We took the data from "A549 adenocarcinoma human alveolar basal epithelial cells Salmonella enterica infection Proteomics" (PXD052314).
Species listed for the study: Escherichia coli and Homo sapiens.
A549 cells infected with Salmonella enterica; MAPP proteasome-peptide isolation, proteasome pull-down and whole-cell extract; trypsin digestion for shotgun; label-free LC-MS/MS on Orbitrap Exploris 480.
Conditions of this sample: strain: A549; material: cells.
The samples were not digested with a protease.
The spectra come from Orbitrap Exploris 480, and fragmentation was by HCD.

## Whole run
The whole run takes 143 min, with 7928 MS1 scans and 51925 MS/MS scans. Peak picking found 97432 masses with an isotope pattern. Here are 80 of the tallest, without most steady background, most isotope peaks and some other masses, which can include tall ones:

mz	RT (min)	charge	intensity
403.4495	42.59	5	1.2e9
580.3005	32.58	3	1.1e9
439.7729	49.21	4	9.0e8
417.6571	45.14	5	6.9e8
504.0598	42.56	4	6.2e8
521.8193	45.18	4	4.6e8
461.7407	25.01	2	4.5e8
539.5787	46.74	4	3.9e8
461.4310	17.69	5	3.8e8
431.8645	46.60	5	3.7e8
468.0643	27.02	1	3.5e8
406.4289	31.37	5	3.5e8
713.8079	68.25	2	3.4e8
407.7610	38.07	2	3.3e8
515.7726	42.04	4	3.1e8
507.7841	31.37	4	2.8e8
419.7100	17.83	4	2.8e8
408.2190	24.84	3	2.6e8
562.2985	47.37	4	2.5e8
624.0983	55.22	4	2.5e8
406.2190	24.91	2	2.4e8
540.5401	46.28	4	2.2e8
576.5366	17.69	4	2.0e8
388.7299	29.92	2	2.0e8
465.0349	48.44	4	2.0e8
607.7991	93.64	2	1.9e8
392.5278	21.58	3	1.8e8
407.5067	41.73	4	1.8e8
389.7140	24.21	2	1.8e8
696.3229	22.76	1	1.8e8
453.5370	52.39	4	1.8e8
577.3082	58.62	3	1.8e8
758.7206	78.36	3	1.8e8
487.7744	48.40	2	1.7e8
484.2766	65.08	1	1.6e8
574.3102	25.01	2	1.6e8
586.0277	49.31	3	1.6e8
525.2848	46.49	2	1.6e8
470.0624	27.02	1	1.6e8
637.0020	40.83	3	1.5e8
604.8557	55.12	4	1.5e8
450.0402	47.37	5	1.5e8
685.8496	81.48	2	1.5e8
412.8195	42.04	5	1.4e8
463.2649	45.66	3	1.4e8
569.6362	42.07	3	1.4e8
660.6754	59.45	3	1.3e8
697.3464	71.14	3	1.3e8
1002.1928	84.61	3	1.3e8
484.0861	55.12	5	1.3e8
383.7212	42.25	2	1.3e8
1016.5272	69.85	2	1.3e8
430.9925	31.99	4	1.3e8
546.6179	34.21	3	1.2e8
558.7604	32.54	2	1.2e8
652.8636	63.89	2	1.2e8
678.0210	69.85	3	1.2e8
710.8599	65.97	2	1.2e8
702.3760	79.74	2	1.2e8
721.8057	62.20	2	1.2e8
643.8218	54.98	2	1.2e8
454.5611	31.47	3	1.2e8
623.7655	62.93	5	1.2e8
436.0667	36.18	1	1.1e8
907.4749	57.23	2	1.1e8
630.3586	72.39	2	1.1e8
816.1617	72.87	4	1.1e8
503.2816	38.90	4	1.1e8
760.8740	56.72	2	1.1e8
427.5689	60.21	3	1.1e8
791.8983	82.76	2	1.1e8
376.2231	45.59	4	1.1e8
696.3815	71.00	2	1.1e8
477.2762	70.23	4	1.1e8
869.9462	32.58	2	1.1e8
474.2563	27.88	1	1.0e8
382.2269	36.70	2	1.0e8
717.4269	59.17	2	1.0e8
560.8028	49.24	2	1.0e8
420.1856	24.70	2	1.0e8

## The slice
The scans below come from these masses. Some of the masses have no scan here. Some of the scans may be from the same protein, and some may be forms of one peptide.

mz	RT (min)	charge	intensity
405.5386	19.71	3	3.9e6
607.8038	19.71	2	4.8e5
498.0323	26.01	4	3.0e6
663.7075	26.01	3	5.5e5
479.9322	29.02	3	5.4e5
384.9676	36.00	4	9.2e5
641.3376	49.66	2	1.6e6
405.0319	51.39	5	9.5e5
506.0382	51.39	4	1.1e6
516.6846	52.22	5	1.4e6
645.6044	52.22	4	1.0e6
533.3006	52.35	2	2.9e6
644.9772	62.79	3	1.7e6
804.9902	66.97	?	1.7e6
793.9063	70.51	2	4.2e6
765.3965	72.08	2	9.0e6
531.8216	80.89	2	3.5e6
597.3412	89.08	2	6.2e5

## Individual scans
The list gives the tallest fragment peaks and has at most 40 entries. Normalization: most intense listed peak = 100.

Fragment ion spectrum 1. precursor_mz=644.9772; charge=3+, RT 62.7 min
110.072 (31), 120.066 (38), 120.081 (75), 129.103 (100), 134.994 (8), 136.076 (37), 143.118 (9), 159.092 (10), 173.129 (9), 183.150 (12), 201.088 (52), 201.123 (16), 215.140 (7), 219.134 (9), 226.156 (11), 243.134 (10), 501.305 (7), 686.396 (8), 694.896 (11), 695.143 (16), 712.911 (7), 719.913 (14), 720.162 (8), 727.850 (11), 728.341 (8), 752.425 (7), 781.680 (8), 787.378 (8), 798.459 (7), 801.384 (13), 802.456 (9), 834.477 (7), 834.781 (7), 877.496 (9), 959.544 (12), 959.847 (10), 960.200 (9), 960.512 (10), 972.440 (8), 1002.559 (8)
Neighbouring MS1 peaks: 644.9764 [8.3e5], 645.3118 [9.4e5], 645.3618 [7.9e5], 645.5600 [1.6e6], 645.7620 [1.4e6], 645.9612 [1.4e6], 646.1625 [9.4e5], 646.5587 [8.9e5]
Candidates, best first:
1) GTEVHTDTNKIEEFLEA [about even]
Matched peaks: [(110.072, "immonium H"), (120.081, "immonium F"), (201.088, "y2-18"), (727.850, "b13(2+)"), (801.384, "b14(2+)"), (960.512, "y8-18")]

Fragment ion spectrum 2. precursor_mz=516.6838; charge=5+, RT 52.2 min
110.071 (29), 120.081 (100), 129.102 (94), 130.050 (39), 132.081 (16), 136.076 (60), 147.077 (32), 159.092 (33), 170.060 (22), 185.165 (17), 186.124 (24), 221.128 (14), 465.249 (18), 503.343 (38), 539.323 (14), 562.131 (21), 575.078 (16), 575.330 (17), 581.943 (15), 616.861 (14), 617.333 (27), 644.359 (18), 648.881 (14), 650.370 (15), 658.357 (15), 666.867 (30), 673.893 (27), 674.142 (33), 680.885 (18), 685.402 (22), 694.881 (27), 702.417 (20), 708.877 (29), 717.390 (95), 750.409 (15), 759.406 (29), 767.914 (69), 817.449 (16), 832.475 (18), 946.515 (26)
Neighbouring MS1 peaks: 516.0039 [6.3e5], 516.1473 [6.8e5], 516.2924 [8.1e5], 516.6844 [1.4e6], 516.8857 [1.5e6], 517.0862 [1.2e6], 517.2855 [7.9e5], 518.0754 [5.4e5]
Candidates, best first:
1) WLKGVTFNVTTVDTKRRTETVQ [highly likely]
Matched peaks: [(120.081, "immonium F"), (130.050, "y1-17"), (147.077, "y1"), (159.092, "immonium W"), (186.124, "internal KG"), (465.249, "b8-17(2+)"), (617.333, "y10(2+)"), (658.357, "y11-17(2+)"), (666.867, "y11(2+)"), (685.402, "b6"), (708.877, "y12-17(2+)"), (717.390, "y12(2+)"), (759.406, "y13-17(2+)"), (767.914, "y13(2+)"), (817.449, "y14(2+)"), (832.475, "b7"), (946.515, "b8")]

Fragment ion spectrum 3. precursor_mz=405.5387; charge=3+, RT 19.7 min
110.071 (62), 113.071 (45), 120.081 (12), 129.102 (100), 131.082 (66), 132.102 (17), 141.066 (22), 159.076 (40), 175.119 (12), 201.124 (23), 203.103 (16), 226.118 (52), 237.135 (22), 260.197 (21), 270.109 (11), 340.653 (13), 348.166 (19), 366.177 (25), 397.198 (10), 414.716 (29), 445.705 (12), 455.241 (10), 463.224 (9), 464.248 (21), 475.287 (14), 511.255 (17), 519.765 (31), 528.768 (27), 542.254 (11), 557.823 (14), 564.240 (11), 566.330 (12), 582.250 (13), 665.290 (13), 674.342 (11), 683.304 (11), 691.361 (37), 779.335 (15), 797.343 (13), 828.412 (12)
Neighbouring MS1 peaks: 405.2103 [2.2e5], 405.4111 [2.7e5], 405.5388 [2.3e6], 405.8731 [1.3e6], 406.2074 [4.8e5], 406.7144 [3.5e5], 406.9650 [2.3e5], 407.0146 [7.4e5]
Candidates, best first:
1) GTEVHTDTNKI [almost certain]
Matched peaks: [(110.071, "immonium H"), (131.082, "a2"), (132.102, "y1"), (141.066, "b2-18"), (159.076, "b2"), (237.135, "internal VH"), (260.197, "y2"), (270.109, "b3-18"), (348.166, "internal EVH-18"), (366.177, "internal EVH"), (414.716, "y7(2+)"), (455.241, "y8-18(2+)"), (464.248, "y8(2+)"), (475.287, "y4"), (519.765, "y9-18(2+)"), (528.768, "y9(2+)"), (542.254, "b10(2+)"), (691.361, "y6")]

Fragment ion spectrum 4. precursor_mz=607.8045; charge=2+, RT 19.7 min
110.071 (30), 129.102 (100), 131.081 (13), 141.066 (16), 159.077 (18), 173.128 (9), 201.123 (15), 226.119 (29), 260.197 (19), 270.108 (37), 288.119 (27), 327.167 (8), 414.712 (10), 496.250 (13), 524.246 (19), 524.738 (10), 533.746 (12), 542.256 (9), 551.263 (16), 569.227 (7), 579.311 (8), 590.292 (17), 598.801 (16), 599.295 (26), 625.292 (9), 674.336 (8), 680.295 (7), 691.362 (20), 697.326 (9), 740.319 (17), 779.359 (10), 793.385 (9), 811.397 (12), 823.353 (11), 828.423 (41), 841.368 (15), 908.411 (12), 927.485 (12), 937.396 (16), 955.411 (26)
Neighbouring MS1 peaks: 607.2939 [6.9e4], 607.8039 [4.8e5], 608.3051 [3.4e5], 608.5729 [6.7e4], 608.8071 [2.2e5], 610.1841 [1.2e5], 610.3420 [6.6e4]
Same neutral mass as scan 3, in a different charge state and at about the same time. Recurring here: scan 3's b2, b10(2+), y2, y6 and y7(2+).
Candidates, best first:
1) GTEVHTDTNKI [almost certain]
Matched peaks: [(110.071, "immonium H"), (131.081, "a2"), (141.066, "b2-18"), (159.077, "b2"), (260.197, "y2"), (270.108, "b3-18"), (288.119, "b3"), (414.712, "y7(2+)"), (496.250, "a5"), (524.246, "b5"), (533.746, "b10-17(2+)"), (542.256, "b10(2+)"), (598.801, "precursor-18(2+)"), (599.295, "precursor-17(2+)"), (625.292, "b6"), (674.336, "y6-17"), (691.362, "y6"), (740.319, "b7"), (811.397, "y7-17"), (823.353, "b8-18"), (828.423, "y7"), (841.368, "b8"), (927.485, "y8"), (937.396, "b9-18"), (955.411, "b9")]

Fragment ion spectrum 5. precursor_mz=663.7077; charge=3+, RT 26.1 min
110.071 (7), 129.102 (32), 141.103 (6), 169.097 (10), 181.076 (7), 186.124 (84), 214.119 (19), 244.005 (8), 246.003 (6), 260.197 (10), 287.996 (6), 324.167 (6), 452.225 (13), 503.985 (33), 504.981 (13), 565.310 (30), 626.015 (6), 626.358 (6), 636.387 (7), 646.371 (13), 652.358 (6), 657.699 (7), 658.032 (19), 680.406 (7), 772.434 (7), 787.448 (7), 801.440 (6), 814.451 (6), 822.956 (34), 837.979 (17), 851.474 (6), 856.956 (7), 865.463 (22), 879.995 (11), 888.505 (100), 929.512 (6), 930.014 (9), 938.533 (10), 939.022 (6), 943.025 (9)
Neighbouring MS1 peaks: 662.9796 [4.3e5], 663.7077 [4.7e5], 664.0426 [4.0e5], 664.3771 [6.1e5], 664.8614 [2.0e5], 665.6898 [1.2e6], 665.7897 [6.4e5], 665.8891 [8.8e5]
Candidates, best first:
1) NVTTVDTKRRTETVQKL [highly likely]
Matched peaks: [(186.124, "a2"), (214.119, "b2"), (260.197, "y2"), (657.699, "precursor-18(3+)"), (658.032, "precursor-17(3+)"), (680.406, "y11(2+)"), (787.448, "y13(2+)"), (801.440, "b14(2+)"), (837.979, "y14(2+)"), (856.956, "b15-17(2+)"), (865.463, "b15(2+)"), (879.995, "y15-17(2+)"), (888.505, "y15(2+)"), (929.512, "b16(2+)"), (930.014, "b16(2+) iso1")]

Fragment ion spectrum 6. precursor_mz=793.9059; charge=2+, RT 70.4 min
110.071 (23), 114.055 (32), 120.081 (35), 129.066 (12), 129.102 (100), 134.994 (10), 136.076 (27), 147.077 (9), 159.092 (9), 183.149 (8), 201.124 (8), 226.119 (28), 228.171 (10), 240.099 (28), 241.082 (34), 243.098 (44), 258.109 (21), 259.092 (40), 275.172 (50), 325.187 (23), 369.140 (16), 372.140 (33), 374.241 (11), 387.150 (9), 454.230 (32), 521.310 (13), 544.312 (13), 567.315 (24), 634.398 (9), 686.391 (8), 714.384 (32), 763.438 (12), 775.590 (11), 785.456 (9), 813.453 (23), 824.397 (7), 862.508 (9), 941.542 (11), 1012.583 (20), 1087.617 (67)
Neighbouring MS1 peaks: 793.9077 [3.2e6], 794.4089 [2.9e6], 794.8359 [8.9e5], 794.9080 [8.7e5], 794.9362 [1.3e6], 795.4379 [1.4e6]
Candidates, best first:
1) (ac)-AEEQPQVELFVKAG [almost certain]
Matched peaks: [(114.055, "b1"), (120.081, "immonium F"), (129.066, "y2-18"), (147.077, "y2"), (243.098, "b2"), (275.172, "y3"), (325.187, "internal PQV"), (369.140, "internal EEQ-18"), (372.140, "b3"), (374.241, "y4"), (387.150, "internal EEQ"), (454.230, "internal PQVE"), (521.310, "y5"), (544.312, "y10(2+)"), (567.315, "internal PQVEL"), (634.398, "y6"), (714.384, "internal PQVELF"), (763.438, "y7"), (862.508, "y8"), (1087.617, "y10")]

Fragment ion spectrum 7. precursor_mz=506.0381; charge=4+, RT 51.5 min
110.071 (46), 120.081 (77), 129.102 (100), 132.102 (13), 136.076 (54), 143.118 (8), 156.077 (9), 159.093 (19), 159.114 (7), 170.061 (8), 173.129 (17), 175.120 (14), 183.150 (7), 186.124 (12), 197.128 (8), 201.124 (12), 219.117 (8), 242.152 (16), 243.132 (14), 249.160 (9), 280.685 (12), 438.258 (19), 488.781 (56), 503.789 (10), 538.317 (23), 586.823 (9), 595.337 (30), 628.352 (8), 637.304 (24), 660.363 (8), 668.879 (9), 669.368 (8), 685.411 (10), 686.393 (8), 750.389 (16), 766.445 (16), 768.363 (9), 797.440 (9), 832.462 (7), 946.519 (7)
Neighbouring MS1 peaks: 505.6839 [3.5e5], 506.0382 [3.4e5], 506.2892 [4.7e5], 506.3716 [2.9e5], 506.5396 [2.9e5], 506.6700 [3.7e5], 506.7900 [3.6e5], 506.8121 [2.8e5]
Relative to scan 2, the neutral mass is about 558.26 Da lighter. The peaks in common include that scan's b6 and b8. Moved by the same mass, divided by the ion's charge: scan 2's y12(2+) to 438.258 (y7(2+) here), y13(2+) to 488.781 (y8(2+) here), y14(2+) to 538.317 (y9(2+) here).
Candidates, best first:
1) WLKGVTFNVTTVDTKRR [almost certain]
Matched peaks: [(120.081, "immonium F"), (159.093, "immonium W"), (173.129, "internal VT-28"), (175.120, "y1"), (186.124, "internal KG"), (201.124, "internal VT"), (280.685, "y4(2+)"), (438.258, "y7(2+)"), (488.781, "y8(2+)"), (538.317, "y9(2+)"), (586.823, "y10-17(2+)"), (595.337, "y10(2+)"), (660.363, "y11-17(2+)"), (668.879, "y11(2+)"), (685.411, "b6"), (797.440, "y14(2+)"), (946.519, "b8")]

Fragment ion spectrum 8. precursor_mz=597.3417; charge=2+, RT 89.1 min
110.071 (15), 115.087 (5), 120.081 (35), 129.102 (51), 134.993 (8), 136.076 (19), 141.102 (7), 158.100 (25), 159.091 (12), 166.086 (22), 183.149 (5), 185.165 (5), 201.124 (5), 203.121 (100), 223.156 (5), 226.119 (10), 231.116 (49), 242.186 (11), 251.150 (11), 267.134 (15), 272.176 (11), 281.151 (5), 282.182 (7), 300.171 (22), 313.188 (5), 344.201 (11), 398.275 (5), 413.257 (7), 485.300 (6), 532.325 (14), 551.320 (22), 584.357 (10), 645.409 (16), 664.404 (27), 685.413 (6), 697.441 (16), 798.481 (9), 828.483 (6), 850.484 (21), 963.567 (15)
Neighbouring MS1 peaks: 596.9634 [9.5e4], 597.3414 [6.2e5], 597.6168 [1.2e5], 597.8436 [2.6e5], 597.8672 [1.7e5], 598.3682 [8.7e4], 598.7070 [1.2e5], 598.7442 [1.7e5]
Candidates, best first:
1) MVLWLKGVTF [almost certain]
Matched peaks: [(120.081, "immonium F"), (159.091, "immonium W"), (166.086, "y1"), (201.124, "internal VT"), (203.121, "a2"), (231.116, "b2"), (242.186, "internal LK"), (267.134, "y2"), (272.176, "internal LW-28"), (300.171, "internal LW"), (344.201, "b3"), (398.275, "internal LKGV"), (413.257, "internal LWL"), (551.320, "y5"), (664.404, "y6"), (828.483, "b7"), (850.484, "y7"), (963.567, "y8")]

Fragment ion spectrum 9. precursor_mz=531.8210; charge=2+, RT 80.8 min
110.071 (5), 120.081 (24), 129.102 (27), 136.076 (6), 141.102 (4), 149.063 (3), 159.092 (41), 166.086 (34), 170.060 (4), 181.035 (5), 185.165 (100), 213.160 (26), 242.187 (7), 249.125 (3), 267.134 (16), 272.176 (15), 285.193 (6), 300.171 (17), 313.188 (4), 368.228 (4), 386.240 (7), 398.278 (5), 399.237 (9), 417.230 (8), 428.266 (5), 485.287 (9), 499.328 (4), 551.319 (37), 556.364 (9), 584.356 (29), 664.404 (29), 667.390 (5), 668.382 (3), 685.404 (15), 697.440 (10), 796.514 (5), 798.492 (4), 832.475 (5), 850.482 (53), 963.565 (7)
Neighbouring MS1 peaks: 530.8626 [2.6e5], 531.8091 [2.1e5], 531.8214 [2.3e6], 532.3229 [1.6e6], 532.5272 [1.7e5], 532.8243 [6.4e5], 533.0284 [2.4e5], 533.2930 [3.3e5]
Compared with scan 8, the neutral mass is about 131.04 Da lighter. Recurring here: that scan's y1, y2, y5, y6, y7 and y8. Shifted by that mass: scan 8's b3 to 213.160 (b2 here), b7 to 697.440 (b6 here).
Candidates, best first:
1) VLWLKGVTF [almost certain]
Matched peaks: [(120.081, "immonium F"), (159.092, "immonium W"), (166.086, "y1"), (185.165, "a2"), (213.160, "b2"), (242.187, "internal LK"), (249.125, "y2-18"), (267.134, "y2"), (272.176, "internal LW-28"), (285.193, "internal KGV"), (300.171, "internal LW"), (386.240, "internal KGVT"), (398.278, "internal LKGV"), (399.237, "b3"), (417.230, "y7-17(2+)"), (428.266, "internal WLK"), (485.287, "internal WLKG"), (551.319, "y5"), (664.404, "y6"), (697.440, "b6"), (796.514, "b7"), (832.475, "y7-18"), (850.482, "y7"), (963.565, "y8")]

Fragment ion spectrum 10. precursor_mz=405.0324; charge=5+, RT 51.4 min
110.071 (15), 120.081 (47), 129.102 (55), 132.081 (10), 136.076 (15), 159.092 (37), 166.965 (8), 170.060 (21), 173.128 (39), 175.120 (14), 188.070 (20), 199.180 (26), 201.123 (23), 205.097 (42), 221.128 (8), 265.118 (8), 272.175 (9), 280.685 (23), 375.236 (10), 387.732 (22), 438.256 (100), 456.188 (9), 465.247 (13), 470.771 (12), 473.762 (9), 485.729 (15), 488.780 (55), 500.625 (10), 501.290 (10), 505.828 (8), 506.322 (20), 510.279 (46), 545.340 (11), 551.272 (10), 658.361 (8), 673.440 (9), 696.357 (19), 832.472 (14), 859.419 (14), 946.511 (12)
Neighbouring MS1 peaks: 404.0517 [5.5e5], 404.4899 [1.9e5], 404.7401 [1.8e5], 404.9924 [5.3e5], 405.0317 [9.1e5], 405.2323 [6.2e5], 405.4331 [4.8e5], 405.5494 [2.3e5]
The same neutral mass as scan 7, at another charge and at about the same time. Shared peaks include that scan's b8, y1, y4(2+), y7(2+) and y8(2+).
Candidates, best first:
1) WLKGVTFNVTTVDTKRR [highly likely]
Matched peaks: [(120.081, "immonium F"), (159.092, "immonium W"), (173.128, "internal VT-28"), (175.120, "y1"), (201.123, "internal VT"), (272.175, "a2"), (280.685, "y4(2+)"), (387.732, "y6(2+)"), (438.256, "y7(2+)"), (465.247, "b8-17(2+)"), (473.762, "b8(2+)"), (488.780, "y8(2+)"), (658.361, "y5-17"), (832.472, "b7"), (946.511, "b8")]

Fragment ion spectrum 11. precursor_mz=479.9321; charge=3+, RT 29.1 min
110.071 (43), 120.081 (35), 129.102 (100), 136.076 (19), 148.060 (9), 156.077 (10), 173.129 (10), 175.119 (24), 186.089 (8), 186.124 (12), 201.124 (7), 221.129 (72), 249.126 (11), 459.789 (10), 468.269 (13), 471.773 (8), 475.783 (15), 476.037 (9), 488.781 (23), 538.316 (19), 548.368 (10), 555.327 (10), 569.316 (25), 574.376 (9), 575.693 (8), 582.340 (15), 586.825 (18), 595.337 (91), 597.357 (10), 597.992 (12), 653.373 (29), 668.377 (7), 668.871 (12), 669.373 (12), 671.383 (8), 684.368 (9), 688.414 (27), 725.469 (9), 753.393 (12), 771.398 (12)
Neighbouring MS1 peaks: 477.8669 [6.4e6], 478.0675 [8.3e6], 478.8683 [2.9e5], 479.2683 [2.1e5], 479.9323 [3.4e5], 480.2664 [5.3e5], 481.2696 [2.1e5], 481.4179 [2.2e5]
Against scan 7, the neutral mass is about 583.35 Da lighter. Shared peaks include scan 7's y1, y8(2+), y9(2+), y10(2+) and y11(2+).
Candidates, best first:
1) TFNVTTVDTKRR [highly likely]
Matched peaks: [(120.081, "immonium F"), (175.119, "y1"), (221.129, "a2"), (249.126, "b2"), (488.781, "y8(2+)"), (538.316, "y9(2+)"), (586.825, "y10-17(2+)"), (595.337, "y10(2+)"), (668.871, "y11(2+)"), (669.373, "y11(2+) iso1")]

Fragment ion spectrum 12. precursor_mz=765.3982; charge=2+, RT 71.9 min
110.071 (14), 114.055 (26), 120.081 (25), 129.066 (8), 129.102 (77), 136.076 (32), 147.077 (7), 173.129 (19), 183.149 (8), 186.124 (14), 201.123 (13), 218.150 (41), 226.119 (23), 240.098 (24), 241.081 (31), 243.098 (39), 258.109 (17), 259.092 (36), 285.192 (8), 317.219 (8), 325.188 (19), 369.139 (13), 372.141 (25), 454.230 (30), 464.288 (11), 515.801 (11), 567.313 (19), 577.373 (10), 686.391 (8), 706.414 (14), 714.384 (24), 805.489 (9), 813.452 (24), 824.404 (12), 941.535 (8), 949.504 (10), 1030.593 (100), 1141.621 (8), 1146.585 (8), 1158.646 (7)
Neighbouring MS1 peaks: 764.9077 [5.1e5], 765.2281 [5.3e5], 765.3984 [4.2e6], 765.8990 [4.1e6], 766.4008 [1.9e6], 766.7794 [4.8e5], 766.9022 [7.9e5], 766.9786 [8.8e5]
Against scan 6, the neutral mass is about 57.02 Da lighter. The peaks in common include scan 6's b1, b2 and b3. Shifted by that mass: scan 6's y3 to 218.150 (y2 here), y4 to 317.219 (y3 here), y5 to 464.288 (y4 here), y6 to 577.373 (y5 here), y7 to 706.414 (y6 here).
Candidates, best first:
1) (ac)-AEEQPQVELFVKA [almost certain]
Matched peaks: [(114.055, "b1"), (120.081, "immonium F"), (201.123, "y2-17"), (218.150, "y2"), (226.119, "internal QP"), (240.098, "internal EQ-18"), (241.081, "internal EE-18"), (243.098, "b2"), (258.109, "internal EQ"), (259.092, "internal EE"), (317.219, "y3"), (325.188, "internal PQV"), (372.141, "b3"), (454.230, "internal PQVE"), (464.288, "y4"), (515.801, "y9(2+)"), (567.313, "internal PQVEL"), (577.373, "y5"), (706.414, "y6"), (714.384, "internal PQVELF"), (805.489, "y7"), (1030.593, "y9"), (1141.621, "y10-17"), (1158.646, "y10")]

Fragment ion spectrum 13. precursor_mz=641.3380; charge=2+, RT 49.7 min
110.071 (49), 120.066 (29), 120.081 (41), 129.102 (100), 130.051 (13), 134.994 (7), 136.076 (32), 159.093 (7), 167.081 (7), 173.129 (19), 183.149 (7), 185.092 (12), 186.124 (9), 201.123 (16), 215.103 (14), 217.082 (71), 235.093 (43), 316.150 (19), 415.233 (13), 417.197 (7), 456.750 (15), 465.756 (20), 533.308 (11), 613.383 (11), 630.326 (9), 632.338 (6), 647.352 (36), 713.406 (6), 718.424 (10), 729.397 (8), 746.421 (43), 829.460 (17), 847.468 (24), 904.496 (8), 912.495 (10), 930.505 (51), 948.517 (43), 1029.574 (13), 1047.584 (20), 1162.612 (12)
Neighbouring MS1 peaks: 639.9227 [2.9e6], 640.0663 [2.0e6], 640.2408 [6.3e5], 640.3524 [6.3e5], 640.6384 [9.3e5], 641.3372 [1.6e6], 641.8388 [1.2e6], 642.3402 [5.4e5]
Candidates, best first:
1) KGVTFNVTTVDT [almost certain]
Matched peaks: [(120.066, "y1"), (120.081, "immonium F"), (173.129, "internal VT-28"), (186.124, "b2"), (201.123, "internal VT"), (215.103, "internal VD"), (217.082, "y2-18"), (235.093, "y2"), (316.150, "y3-18"), (415.233, "b8-18(2+)"), (417.197, "y4-18"), (465.756, "b9-18(2+)"), (533.308, "b5"), (630.326, "b6-17"), (632.338, "precursor-18(2+)"), (647.352, "b6"), (718.424, "a7"), (729.397, "b7-17"), (746.421, "b7"), (829.460, "b8-18"), (847.468, "b8"), (930.505, "b9-18"), (948.517, "b9"), (1029.574, "b10-18"), (1047.584, "b10"), (1162.612, "b11")]

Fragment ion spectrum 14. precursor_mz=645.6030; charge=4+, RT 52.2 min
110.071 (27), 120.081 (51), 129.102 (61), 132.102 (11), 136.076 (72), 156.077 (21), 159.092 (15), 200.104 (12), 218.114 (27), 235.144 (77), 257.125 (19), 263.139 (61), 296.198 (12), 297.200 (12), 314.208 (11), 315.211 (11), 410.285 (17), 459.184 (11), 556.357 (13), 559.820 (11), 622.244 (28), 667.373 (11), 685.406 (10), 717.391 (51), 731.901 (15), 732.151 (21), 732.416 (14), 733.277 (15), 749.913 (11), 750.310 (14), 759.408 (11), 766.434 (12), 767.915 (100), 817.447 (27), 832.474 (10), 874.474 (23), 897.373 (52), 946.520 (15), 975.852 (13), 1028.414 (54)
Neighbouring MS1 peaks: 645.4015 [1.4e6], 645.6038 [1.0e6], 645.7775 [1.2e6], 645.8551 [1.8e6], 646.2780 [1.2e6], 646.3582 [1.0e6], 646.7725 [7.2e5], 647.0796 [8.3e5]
The same neutral mass as scan 2, in a different charge state and at about the same time. Shared peaks include scan 2's b6, b7, b8, y12(2+), y13(2+) and y14(2+).
Candidates, best first:
1) WLKGVTFNVTTVDTKRRTETVQ [highly likely]
Matched peaks: [(120.081, "immonium F"), (159.092, "immonium W"), (559.820, "y9(2+)"), (685.406, "b6"), (717.391, "y12(2+)"), (759.408, "y13-17(2+)"), (767.915, "y13(2+)"), (817.447, "y14(2+)"), (832.474, "b7"), (874.474, "y15(2+)"), (946.520, "b8")]
Likely interfering peptide: VYMFQYDSTH, charge 2, m/z 645.78; its peaks: y1 156.077, y2 257.125, b2 263.139, y4 459.184, y5 622.244, y6 750.310, y7 897.373, y8 1028.414

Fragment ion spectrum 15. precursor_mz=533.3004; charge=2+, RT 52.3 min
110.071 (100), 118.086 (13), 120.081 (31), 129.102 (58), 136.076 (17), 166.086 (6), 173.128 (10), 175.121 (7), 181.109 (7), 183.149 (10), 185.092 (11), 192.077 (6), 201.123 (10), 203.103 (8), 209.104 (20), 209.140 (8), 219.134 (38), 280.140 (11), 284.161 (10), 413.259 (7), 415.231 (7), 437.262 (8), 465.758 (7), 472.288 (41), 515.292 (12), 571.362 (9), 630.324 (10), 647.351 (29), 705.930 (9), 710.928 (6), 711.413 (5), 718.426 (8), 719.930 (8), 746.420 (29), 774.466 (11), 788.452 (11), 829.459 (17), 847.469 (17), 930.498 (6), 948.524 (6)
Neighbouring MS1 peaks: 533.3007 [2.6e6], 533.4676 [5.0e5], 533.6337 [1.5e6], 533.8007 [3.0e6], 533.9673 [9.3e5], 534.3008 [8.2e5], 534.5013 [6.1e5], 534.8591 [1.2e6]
Compared with scan 13, this peptide measures about 216.08 Da lighter. Shared peaks include that scan's b6, b7, b8 and b9.
Candidates, best first:
1) KGVTFNVTTV [highly likely]
Matched peaks: [(118.086, "y1"), (120.081, "immonium F"), (201.123, "y2-18"), (219.134, "y2"), (415.231, "b8-18(2+)"), (465.758, "b9-18(2+)"), (630.324, "b6-17"), (647.351, "b6"), (718.426, "a7"), (746.420, "b7"), (829.459, "b8-18"), (847.469, "b8"), (930.498, "b9-18"), (948.524, "b9")]

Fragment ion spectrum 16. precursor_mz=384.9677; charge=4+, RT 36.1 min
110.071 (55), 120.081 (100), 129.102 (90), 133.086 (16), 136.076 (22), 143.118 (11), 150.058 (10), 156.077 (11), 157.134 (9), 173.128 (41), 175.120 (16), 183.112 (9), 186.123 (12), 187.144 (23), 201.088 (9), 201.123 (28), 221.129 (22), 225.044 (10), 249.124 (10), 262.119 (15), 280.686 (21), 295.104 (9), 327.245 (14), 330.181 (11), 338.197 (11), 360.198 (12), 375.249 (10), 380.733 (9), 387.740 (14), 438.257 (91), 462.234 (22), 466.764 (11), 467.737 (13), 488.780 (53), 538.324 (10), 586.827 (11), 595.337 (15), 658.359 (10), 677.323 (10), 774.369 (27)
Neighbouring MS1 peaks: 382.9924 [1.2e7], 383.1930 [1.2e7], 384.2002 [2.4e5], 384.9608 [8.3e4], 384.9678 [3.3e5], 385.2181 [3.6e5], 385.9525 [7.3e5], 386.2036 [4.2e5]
Relative to scan 11, the neutral mass is about 99.07 Da heavier. Recurring here: scan 11's y1, y8(2+), y9(2+) and y10(2+).
Candidates, best first:
1) VTFNVTTVDTKRR [almost certain]
Matched peaks: [(120.081, "immonium F"), (173.128, "a2"), (175.120, "y1"), (183.112, "b2-18"), (201.123, "b2"), (221.129, "internal TF-28"), (249.124, "internal TF"), (262.119, "internal FN"), (280.686, "y4(2+)"), (330.181, "b3-18"), (338.197, "y5(2+)"), (360.198, "y12(4+)"), (387.740, "y6(2+)"), (438.257, "y7(2+)"), (462.234, "b4"), (488.780, "y8(2+)"), (538.324, "y9(2+)"), (586.827, "y10-17(2+)"), (595.337, "y10(2+)"), (658.359, "y5-17")]

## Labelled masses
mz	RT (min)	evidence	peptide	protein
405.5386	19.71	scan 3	GTEVHTDTNKI	CLIC1
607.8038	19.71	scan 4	GTEVHTDTNKI	CLIC1
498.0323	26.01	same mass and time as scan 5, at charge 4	NVTTVDTKRRTETVQKL	CLIC1
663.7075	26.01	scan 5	NVTTVDTKRRTETVQKL	CLIC1
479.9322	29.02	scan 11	TFNVTTVDTKRR	CLIC1
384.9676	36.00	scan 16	VTFNVTTVDTKRR	CLIC1
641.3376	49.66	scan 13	KGVTFNVTTVDT	CLIC1
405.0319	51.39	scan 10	WLKGVTFNVTTVDTKRR	CLIC1
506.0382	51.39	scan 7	WLKGVTFNVTTVDTKRR	CLIC1
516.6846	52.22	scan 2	WLKGVTFNVTTVDTKRRTETVQ	CLIC1
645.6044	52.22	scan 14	WLKGVTFNVTTVDTKRRTETVQ	CLIC1
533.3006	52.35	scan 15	KGVTFNVTTV	CLIC1
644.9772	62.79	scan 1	GTEVHTDTNKIEEFLEA (uncertain)	CLIC1, if the peptide is right
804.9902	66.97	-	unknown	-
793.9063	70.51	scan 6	(ac)-AEEQPQVELFVKAG	CLIC1
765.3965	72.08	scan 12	(ac)-AEEQPQVELFVKA	CLIC1
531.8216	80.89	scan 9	VLWLKGVTF	CLIC1
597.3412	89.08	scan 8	MVLWLKGVTF	CLIC1

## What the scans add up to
- Scans 2, 3, 4, 5, 6, 7, 8, 9, 10, 11, 12, 13, 14, 15 and 16: 12 peptides of Chloride intracellular channel protein 1 (CLIC1, O00299). These scans cover residues 2-15, 32-58 and 70-80 of its 241 residues. Scan 1 may belong here too.